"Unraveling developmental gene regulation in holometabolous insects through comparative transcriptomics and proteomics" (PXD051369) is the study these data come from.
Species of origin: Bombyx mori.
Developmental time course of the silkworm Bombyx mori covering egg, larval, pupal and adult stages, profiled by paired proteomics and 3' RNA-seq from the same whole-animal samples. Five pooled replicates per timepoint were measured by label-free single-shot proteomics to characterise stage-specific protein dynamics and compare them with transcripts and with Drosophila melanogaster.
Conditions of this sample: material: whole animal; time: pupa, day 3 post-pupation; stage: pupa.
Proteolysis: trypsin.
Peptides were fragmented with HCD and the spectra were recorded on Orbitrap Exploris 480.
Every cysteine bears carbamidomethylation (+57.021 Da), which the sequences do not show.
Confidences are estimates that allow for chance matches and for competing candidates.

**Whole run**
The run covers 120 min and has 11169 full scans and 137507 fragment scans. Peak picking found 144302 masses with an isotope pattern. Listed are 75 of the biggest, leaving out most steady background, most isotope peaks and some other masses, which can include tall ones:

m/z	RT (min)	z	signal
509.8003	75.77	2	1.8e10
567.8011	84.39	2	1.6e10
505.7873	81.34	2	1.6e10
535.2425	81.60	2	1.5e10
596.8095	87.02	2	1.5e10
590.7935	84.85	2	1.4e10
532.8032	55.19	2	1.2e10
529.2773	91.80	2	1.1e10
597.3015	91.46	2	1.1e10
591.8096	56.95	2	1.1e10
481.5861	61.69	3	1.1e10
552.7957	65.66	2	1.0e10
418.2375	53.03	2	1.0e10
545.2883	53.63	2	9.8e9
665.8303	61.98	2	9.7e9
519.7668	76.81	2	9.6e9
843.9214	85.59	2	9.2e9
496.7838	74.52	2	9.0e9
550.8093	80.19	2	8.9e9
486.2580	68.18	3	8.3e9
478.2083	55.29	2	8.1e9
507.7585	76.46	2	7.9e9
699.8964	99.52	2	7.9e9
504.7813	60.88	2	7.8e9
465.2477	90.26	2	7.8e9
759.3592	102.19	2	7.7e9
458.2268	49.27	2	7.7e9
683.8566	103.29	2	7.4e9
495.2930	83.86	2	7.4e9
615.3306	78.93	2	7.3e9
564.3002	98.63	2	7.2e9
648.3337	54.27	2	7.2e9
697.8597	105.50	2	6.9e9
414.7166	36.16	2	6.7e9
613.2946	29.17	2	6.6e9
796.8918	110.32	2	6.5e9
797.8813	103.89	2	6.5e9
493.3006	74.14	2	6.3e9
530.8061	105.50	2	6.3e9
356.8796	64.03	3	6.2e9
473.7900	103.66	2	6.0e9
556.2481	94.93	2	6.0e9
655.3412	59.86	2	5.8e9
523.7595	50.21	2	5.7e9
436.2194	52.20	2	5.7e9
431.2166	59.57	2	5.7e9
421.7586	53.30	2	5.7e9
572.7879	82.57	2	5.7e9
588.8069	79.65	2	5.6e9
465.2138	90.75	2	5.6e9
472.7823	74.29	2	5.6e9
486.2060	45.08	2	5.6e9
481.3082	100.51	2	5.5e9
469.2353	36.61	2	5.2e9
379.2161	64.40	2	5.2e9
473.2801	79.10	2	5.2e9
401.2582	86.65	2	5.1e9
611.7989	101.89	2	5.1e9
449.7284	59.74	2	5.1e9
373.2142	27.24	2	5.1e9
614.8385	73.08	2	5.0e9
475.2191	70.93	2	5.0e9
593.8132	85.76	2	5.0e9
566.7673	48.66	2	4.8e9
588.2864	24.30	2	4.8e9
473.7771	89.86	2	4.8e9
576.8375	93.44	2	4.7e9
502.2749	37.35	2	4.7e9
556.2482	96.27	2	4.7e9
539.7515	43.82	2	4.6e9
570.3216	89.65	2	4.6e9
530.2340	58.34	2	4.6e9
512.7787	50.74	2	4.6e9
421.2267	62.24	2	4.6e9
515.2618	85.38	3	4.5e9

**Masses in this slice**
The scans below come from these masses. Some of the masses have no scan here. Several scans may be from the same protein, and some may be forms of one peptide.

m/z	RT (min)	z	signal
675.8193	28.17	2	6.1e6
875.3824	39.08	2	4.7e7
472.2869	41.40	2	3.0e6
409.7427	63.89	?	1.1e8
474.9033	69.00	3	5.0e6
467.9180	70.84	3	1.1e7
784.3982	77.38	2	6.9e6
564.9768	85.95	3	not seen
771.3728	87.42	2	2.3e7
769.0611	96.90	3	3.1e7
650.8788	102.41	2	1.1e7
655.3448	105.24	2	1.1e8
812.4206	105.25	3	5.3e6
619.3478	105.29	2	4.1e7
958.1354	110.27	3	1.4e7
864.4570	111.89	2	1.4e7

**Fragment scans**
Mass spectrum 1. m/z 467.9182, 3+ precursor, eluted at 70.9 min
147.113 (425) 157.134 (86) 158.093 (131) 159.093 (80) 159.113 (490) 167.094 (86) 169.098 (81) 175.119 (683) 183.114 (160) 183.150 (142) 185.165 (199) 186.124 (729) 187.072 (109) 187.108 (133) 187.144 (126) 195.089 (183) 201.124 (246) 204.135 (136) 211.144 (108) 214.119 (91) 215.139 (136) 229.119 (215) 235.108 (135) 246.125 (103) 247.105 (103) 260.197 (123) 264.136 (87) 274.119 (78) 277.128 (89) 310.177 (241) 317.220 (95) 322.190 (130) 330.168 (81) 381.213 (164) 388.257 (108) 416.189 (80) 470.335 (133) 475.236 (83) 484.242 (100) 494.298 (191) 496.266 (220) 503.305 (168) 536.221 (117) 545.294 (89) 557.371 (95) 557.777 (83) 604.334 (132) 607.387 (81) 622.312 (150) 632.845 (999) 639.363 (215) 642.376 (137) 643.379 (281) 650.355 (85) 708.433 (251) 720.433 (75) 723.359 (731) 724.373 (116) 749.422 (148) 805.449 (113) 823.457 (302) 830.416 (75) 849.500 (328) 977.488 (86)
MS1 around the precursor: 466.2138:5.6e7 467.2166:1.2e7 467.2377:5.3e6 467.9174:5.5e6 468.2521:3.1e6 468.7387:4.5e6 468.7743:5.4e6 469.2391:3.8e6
Sequences that fit:
1. HGSDRPLGFFIR - 99%
Peak labels:
158.093	y1-17
167.094	a2
175.119	y1
195.089	b2
277.128	b5^2
416.189	int(GSDR)
475.236	b9-18^2
484.242	b9^2
503.305	y8^2
536.221	b5-17
557.777	b10^2
604.334	y10^2
632.845	y11^2
639.363	y5
849.500	y7
Probably mixed in: LDTLLAYK, charge 2, m/z 468.77; its peaks: y1 147.113, b2 229.119, y2 310.177, b3 330.168, y3 381.213, y4 494.298, y5 607.387, y6 708.433, y7 823.457

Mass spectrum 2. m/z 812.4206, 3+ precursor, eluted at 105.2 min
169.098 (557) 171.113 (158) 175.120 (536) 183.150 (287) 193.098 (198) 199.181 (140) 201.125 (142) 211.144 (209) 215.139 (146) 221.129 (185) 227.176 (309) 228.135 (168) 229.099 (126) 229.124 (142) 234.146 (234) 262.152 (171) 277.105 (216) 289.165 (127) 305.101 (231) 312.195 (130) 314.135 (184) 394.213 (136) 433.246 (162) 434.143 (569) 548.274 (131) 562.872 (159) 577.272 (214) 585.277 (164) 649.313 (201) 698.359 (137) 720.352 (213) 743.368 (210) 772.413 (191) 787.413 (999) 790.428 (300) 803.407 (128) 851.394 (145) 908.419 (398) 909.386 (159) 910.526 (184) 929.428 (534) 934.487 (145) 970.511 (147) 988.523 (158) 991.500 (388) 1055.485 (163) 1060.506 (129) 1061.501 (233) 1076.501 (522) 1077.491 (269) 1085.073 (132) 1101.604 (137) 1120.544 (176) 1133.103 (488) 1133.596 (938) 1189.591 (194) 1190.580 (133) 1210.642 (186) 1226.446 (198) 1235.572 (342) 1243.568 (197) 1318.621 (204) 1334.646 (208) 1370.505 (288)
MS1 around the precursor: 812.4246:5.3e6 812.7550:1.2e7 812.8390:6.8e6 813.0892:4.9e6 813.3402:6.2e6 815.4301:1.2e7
Sequences that fit:
1. LNPQHTVPTIVDEGFPLWESR - 99%
Peak labels:
175.120	y1
228.135	b2
262.152	y2
312.195	int(PTI)
394.213	y6^2
577.272	y4
772.413	b7-18
787.413	y6
790.428	b7
934.487	y7
970.511	b9-18
988.523	b9
991.500	y8
1101.604	b10
1120.544	y9
1235.572	y10
1334.646	y11

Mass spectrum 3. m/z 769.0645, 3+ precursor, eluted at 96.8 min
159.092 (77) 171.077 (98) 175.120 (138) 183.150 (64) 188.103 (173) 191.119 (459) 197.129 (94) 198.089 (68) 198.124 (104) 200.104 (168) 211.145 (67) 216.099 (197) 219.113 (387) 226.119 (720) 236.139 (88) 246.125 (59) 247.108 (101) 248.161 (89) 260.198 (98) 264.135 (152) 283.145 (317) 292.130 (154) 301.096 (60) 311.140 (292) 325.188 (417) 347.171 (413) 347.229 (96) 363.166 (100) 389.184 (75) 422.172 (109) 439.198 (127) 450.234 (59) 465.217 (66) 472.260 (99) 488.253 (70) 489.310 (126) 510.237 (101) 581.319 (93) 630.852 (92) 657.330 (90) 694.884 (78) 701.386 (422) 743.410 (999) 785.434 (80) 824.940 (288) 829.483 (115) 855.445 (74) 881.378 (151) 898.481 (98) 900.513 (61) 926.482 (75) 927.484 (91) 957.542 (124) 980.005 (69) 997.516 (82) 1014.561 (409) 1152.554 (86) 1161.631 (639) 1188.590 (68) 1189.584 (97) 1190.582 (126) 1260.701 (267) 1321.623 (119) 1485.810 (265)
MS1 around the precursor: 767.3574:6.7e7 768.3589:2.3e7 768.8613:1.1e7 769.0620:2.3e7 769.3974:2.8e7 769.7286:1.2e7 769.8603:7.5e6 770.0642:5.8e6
Sequences that fit:
1. FAQYFYPQVFGGAKPDAASLK - 99%
Peak labels:
191.119	a2
198.124	int(PQ-28)
200.104	int(AQ)
219.113	b2
226.119	int(PQ)
260.198	y2
264.135	int(QY-28)
283.145	int(YF-28)
292.130	int(QY)
311.140	int(YF)
325.188	int(PQV)
347.171	b3
347.229	y3
363.166	int(AQY)
389.184	int(YPQ)
439.198	int(QYF)
472.260	int(PQVF)
488.253	int(YPQV)
489.310	y5
510.237	b4
581.319	y12^2
630.852	y13^2
694.884	y14^2
701.386	y7
743.410	y15^2
824.940	y16^2
829.483	y8
898.481	y17^2
900.513	y9
957.542	y10
980.005	y18^2
1014.561	y11
1161.631	y12
1260.701	y13
1485.810	y15

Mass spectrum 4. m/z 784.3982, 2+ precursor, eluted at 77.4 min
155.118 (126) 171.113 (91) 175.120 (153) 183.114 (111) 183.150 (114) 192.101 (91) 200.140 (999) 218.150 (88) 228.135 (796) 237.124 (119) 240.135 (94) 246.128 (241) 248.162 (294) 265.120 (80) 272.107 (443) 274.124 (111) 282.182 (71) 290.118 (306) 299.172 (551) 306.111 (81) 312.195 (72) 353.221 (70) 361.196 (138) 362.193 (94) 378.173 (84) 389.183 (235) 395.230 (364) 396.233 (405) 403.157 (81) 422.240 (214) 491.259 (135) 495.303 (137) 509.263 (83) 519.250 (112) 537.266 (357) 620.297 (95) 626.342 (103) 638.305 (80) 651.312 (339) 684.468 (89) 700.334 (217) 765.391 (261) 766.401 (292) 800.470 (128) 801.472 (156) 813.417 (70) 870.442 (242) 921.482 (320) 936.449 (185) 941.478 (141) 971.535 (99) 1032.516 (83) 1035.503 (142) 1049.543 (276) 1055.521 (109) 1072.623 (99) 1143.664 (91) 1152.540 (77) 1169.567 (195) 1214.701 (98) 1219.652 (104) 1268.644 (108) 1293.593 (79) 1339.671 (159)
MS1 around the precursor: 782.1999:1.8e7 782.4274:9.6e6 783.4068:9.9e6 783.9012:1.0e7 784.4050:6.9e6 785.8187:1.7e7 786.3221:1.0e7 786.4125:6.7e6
Sequences that fit:
1. AGGYGIQGVGGTFVER - 90%
Peak labels:
175.120	y1
765.391	y7
921.482	y9
1032.516	y10-17
1049.543	y10
1219.652	y12

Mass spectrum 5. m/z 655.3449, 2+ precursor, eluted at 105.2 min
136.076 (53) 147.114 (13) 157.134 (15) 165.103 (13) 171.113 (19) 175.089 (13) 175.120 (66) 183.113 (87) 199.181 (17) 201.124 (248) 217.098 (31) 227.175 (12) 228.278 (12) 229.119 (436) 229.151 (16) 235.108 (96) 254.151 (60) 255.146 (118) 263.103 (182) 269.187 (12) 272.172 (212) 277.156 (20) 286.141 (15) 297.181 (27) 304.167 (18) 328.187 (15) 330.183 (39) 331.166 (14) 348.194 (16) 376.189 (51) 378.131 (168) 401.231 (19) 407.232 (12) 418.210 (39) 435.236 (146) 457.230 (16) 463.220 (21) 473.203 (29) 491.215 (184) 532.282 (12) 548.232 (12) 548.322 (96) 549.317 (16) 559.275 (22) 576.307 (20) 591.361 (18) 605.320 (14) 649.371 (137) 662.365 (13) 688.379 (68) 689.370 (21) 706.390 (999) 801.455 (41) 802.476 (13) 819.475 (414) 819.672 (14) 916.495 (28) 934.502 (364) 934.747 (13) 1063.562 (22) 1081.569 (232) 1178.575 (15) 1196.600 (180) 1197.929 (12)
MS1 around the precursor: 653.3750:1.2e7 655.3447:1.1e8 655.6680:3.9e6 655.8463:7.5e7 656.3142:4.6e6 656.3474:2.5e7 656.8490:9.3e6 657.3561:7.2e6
Sequences that fit:
1. LDFDIGTLYPR - 99%
Peak labels:
136.076	imm. Y
171.113	int(IG)
175.120	y1
201.124	a2
229.119	b2
235.108	int(DF-28)
255.146	y2-17
263.103	int(DF)
272.172	y2
277.156	int(LY)
286.141	int(DIG)
348.194	a3
376.189	b3
378.131	int(DFD)
401.231	y7-18^2
418.210	y3-17
435.236	y3
463.220	a4
473.203	b4-18
491.215	b4
532.282	y9-18^2
548.322	y4
649.371	y5
688.379	y6-18
689.370	y6-17
706.390	y6
819.475	y7
916.495	y8-18
934.502	y8
1063.562	y9-18
1081.569	y9
1196.600	y10

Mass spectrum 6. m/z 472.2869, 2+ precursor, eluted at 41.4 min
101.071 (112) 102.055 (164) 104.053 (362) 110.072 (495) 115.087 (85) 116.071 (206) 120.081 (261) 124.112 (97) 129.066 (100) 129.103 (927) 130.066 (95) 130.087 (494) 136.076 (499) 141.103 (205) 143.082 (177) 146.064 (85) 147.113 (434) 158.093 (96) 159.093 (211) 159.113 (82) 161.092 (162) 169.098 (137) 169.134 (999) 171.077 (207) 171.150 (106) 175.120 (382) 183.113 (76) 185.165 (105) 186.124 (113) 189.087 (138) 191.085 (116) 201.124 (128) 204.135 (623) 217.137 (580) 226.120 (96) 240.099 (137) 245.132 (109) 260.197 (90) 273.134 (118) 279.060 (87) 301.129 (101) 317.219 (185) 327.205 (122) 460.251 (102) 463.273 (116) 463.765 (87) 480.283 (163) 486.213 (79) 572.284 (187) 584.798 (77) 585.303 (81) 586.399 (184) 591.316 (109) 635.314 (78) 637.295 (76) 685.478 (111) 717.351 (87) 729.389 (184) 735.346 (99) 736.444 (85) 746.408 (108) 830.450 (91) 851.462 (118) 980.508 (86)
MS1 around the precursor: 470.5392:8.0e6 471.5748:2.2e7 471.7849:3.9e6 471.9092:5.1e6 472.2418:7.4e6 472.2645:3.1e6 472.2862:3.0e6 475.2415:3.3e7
Sequences that fit: unknown

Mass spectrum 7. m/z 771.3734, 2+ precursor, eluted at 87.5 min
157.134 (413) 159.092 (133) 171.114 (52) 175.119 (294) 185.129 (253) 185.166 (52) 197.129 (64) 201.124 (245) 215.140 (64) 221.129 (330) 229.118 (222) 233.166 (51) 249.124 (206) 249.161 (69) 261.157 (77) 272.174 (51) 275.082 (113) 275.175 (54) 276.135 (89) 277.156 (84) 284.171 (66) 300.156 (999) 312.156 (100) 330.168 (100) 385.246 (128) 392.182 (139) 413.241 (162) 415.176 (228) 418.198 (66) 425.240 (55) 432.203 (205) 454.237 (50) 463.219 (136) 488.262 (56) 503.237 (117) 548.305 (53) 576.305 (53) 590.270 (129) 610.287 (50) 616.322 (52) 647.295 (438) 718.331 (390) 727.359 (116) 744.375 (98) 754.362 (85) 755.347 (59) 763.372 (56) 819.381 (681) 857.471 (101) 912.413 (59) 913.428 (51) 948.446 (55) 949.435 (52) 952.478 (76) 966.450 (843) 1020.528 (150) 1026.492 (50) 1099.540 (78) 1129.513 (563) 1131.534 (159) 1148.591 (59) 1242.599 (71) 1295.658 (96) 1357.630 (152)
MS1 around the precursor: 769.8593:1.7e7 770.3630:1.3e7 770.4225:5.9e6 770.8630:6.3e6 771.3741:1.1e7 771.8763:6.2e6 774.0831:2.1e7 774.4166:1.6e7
Sequences that fit:
1. AIDLYFTAGSAPCR - 99%
Peak labels:
157.134	a2
175.119	y1
185.129	b2
201.124	int(ID-28)
221.129	int(FT-28)
229.118	int(ID)
249.124	int(FT)
249.161	int(LY-28)
277.156	int(LY)
300.156	b3
385.246	a4
392.182	int(DLY)
413.241	b4
415.176	y3-17
432.203	y3
503.237	y4
548.305	a5
576.305	b5
590.270	y5
647.295	y6
718.331	y7
819.381	y8
948.446	y9-18
952.478	b9
966.450	y9
1129.513	y10
1242.599	y11
1357.630	y12

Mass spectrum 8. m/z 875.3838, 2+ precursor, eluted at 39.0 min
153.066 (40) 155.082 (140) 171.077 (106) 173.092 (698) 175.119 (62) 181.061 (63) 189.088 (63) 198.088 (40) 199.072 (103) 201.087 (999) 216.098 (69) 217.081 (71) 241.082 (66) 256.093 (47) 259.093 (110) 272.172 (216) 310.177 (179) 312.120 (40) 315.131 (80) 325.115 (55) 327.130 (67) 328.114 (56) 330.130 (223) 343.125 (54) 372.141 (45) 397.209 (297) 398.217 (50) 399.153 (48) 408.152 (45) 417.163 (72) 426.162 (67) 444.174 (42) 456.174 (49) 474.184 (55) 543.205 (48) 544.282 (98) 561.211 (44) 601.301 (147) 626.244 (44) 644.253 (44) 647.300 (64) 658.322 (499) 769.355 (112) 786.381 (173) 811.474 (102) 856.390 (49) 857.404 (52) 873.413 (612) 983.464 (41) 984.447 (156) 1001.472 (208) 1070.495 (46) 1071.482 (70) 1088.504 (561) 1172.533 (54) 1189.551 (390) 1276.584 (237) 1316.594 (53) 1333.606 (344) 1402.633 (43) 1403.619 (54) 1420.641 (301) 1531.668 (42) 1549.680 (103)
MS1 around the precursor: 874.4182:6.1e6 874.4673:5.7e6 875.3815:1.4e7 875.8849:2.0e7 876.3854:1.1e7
Sequences that fit:
1. AEESGSTSQSQGGFSYK - 99%
Peak labels:
171.077	int(ST-18)
173.092	a2
189.088	int(ST)
198.088	int(SQ-18)
199.072	int(ES-18)
201.087	b2
216.098	int(SQ)
217.081	int(ES)
241.082	int(EE-18)
259.093	int(EE)
310.177	y2
312.120	b3-18
330.130	b3
397.209	y3
399.153	b4-18
417.163	b4
456.174	b5-18
474.184	b5
543.205	b6-18
544.282	y4
561.211	b6
601.301	y5
644.253	b7-18
658.322	y6
769.355	y7-17
786.381	y7
856.390	y8-17
873.413	y8
983.464	y9-18
984.447	y9-17
1001.472	y9
1070.495	y10-18
1071.482	y10-17
1088.504	y10
1172.533	y11-17
1189.551	y11
1276.584	y12
1333.606	y13
1402.633	y14-18
1403.619	y14-17
1420.641	y14
1531.668	y15-18
1549.680	y15

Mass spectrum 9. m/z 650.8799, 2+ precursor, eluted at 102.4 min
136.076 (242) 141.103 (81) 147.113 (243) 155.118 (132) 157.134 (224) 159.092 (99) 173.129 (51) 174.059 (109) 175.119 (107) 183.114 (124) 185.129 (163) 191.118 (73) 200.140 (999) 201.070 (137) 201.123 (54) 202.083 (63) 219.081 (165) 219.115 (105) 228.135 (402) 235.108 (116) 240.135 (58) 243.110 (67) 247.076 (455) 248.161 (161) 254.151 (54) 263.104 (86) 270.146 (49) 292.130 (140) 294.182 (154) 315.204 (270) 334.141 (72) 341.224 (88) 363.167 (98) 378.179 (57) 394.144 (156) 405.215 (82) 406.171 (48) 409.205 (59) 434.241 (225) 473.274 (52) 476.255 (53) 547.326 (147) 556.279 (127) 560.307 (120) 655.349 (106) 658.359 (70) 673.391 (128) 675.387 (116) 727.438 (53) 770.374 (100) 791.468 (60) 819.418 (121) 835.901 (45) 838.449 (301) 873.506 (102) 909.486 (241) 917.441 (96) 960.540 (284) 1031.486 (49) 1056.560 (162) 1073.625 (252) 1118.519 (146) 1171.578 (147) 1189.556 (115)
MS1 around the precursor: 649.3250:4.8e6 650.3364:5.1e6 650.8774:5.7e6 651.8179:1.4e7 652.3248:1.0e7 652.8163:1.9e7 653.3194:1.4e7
Sequences that fit:
1. NIISSILSGTPAK - 99%
Peak labels:
147.113	y1
200.140	a2
201.123	y2-17
228.135	b2
270.146	int(TPA)
315.204	y3
341.224	b3
473.274	y5
560.307	y6
673.391	y7
873.506	y9
960.540	y10
1073.625	y11

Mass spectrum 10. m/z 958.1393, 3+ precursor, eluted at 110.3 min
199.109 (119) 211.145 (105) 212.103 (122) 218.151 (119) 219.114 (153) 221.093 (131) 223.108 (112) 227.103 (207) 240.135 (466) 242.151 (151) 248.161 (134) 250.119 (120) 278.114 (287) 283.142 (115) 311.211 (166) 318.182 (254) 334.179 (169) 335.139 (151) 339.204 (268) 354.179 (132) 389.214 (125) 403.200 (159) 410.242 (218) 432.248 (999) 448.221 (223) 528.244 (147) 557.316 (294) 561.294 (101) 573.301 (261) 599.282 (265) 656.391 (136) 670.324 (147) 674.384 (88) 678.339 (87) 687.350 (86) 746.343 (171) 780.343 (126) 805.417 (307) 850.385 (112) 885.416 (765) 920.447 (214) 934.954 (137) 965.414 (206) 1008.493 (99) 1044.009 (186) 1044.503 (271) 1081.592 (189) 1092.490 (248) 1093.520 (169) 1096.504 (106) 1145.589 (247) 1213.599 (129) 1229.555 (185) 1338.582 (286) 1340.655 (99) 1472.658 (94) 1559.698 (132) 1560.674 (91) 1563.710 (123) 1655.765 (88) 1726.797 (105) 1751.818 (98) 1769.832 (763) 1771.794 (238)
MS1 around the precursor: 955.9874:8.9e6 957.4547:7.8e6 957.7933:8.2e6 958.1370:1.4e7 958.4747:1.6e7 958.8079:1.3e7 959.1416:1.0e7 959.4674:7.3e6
Sequences that fit: no peptide assigned

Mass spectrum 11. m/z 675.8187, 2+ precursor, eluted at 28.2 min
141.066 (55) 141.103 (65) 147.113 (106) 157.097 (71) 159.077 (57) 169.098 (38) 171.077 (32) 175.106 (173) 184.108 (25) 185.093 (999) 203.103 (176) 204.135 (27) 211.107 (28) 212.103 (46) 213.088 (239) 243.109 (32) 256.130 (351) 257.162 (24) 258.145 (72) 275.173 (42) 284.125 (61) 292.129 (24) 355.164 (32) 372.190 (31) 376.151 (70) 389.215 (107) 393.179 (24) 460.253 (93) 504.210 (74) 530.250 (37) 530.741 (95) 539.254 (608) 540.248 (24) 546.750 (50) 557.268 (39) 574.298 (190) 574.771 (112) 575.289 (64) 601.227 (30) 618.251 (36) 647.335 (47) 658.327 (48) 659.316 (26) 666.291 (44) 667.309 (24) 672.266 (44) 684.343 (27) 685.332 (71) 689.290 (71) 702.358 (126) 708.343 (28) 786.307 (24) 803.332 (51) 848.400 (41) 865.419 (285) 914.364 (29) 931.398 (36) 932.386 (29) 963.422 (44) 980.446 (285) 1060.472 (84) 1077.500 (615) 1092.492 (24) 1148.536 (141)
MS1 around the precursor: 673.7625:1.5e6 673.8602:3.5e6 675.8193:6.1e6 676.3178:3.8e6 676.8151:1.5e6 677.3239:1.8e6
Sequences that fit:
1. TTAPDYQNANQK - 99%
Peak labels:
141.103	int(AP-28)
147.113	y1
169.098	int(AP)
175.106	a2
185.093	b2-18
203.103	b2
213.088	int(PD)
243.109	int(QN)
256.130	b3-18
257.162	y2-18
258.145	y2-17
275.173	y2
284.125	int(APD)
292.129	int(YQ)
372.190	y3-17
376.151	int(PDY)
389.215	y3
460.253	y4
504.210	int(PDYQ)
530.250	y9-18^2
530.741	y9-17^2
539.254	y9^2
557.268	y5-17
574.298	y5
574.771	y10^2
618.251	int(PDYQN)
667.309	parent-17^2
685.332	y6-17
689.290	int(PDYQNA)
702.358	y6
848.400	y7-17
865.419	y7
963.422	y8-17
980.446	y8
1060.472	y9-17
1077.500	y9
1148.536	y10

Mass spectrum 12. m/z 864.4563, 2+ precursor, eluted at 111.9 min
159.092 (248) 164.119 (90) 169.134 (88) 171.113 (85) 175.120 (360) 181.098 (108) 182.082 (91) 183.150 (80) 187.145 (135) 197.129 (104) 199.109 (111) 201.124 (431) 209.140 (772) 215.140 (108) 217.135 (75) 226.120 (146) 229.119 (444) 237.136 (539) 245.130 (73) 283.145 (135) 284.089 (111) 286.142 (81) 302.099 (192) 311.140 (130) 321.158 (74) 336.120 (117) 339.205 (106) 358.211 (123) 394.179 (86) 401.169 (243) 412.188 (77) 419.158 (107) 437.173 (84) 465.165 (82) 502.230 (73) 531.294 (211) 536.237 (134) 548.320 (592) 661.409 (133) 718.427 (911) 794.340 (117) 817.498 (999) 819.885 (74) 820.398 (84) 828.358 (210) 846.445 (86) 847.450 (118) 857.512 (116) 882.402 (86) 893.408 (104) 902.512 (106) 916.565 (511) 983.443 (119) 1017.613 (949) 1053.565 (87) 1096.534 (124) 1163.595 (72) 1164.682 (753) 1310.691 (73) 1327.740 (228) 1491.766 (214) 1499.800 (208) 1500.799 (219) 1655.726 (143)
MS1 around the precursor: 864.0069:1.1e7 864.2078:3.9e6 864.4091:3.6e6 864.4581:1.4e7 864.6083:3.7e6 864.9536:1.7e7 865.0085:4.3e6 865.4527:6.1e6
Sequences that fit:
1. VEGDYFTVVGLPLYR - 99%
Peak labels:
171.113	int(GL)
175.120	y1
201.124	a2
229.119	b2
283.145	int(YF-28)
284.089	int(EGD-18)
286.142	b3
302.099	int(EGD)
311.140	int(YF)
321.158	y2-17
336.120	int(GDY)
394.179	int(YFT-18)
401.169	b4
412.188	int(YFT)
465.165	int(EGDY)
531.294	y4-17
548.320	y4
661.409	y5
718.427	y6
794.340	b7-18
817.498	y7
893.408	b8-18
916.565	y8
1017.613	y9
1164.682	y10
1327.740	y11
1499.800	y13
1500.799	y13+i

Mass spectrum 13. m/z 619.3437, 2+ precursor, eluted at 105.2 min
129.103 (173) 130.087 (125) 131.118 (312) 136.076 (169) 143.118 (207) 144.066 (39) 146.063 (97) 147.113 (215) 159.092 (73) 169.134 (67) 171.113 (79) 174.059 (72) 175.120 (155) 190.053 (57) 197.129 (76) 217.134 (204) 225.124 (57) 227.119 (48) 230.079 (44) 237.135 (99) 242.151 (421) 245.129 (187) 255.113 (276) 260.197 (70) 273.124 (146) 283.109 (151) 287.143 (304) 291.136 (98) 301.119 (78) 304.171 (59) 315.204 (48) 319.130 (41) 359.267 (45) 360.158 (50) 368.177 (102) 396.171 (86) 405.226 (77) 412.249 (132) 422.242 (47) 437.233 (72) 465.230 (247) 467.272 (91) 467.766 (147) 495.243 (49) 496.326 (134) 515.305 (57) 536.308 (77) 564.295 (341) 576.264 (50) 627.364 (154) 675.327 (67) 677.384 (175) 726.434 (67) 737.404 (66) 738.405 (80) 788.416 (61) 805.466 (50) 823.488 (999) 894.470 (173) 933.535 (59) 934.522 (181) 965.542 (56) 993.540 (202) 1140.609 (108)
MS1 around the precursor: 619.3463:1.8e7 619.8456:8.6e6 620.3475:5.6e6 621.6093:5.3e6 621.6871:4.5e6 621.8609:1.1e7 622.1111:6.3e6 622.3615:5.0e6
Sequences that fit:
1. [Acetyl]-MLQPVMHVLK - 99%
Peak labels:
129.103	y1-18
130.087	y1-17
146.063	a1
147.113	y1
174.059	b1
260.197	y2
287.143	b2
359.267	y3
368.177	int(VMH)
412.249	y7^2
465.230	int(PVMH)
467.766	y8-17^2
496.326	y4
564.295	int(PVMHV)
627.364	y5
677.384	int(PVMHVL)
726.434	y6
823.488	y7
934.522	y8-17

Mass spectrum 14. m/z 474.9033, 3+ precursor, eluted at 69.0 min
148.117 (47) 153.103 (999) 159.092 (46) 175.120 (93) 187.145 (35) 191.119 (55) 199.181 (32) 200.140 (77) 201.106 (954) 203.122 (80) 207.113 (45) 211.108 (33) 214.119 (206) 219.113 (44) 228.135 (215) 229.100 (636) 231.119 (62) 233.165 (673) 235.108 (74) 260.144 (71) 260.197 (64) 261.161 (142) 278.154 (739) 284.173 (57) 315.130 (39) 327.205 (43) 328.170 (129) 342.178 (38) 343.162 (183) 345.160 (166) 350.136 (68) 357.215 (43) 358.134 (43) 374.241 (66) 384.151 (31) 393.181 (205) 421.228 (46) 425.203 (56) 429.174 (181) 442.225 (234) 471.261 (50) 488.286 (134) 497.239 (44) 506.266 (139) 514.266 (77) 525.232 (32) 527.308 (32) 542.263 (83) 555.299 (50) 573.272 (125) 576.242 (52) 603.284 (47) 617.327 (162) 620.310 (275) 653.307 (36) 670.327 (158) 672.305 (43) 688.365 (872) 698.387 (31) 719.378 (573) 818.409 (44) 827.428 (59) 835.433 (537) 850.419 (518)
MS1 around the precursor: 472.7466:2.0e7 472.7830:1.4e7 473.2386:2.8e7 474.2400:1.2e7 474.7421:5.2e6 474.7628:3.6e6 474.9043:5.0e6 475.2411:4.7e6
Sequences that fit:
1. FSDFVEETALHK - 90%
Peak labels:
207.113	a2
235.108	b2
284.173	y2
350.136	b3
698.387	y6
827.428	y7

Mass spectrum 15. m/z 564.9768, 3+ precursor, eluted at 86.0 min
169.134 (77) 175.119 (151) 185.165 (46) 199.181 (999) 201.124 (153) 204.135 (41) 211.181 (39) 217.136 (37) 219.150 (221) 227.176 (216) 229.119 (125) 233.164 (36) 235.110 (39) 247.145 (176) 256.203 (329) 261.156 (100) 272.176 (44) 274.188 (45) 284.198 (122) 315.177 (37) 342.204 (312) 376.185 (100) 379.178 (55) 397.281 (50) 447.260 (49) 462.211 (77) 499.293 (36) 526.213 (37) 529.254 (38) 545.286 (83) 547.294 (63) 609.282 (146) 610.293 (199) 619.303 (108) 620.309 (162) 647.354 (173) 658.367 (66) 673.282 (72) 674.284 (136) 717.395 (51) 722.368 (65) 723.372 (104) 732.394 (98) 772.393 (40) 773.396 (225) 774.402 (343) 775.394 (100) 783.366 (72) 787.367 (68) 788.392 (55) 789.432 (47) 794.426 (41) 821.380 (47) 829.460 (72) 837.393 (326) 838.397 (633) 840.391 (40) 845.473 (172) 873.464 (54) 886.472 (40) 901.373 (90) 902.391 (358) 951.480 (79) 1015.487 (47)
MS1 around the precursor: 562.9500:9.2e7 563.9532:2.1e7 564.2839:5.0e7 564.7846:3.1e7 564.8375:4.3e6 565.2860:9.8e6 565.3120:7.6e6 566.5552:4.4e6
Sequences that fit: unidentified

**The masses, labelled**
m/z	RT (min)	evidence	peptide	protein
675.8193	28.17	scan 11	TTAPDYQNANQK	Uncharacterized protein (A0A8R2QUM0)
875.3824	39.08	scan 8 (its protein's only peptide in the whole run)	AEESGSTSQSQGGFSYK	BmorCPR16 (rests on one peptide)
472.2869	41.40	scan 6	unassigned	-
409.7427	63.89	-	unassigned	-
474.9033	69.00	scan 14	FSDFVEETALHK	Uncharacterized protein (A0A8R2AKM8)
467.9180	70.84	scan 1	HGSDRPLGFFIR	Partitioning defective protein 6 (A0A8R2AFN3)
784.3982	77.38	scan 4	AGGYGIQGVGGTFVER	Uncharacterized protein (A0A8R2AKM8)
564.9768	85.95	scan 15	unassigned	-
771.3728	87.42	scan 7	AIDLYFTAGSAPCR	Uncharacterized protein (A0A8R2QUM0)
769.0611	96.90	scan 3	FAQYFYPQVFGGAKPDAASLK	Uncharacterized protein (A0A8R2QUM0)
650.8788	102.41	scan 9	NIISSILSGTPAK	Partitioning defective protein 6 (A0A8R2AFN3)
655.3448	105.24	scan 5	LDFDIGTLYPR	Uncharacterized protein (A0A8R2QUM0)
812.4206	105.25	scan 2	LNPQHTVPTIVDEGFPLWESR	Uncharacterized protein (A0A8R2QUM0)
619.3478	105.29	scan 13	[Acetyl]-MLQPVMHVLK	Uncharacterized protein (A0A8R2AKM8)
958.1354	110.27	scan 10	unassigned	-
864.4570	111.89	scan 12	VEGDYFTVVGLPLYR	Uncharacterized protein (A0A8R2AKM8)

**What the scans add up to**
- Scans 1 and 9: 2 peptides of Partitioning defective protein 6 (A0A8R2AFN3). These scans cover residues 112-124 and 160-171 of its 319 residues.
- Scans 2, 3, 5, 7 and 11: 5 peptides of Uncharacterized protein (A0A8R2QUM0). These scans cover residues 21-34, 67-87, 119-150 and 210-221 of its 239 residues.
- Scans 4, 12, 13 and 14: 4 peptides of Uncharacterized protein (A0A8R2AKM8). These scans cover residues 1-10, 53-64 and 163-193 of its 206 residues.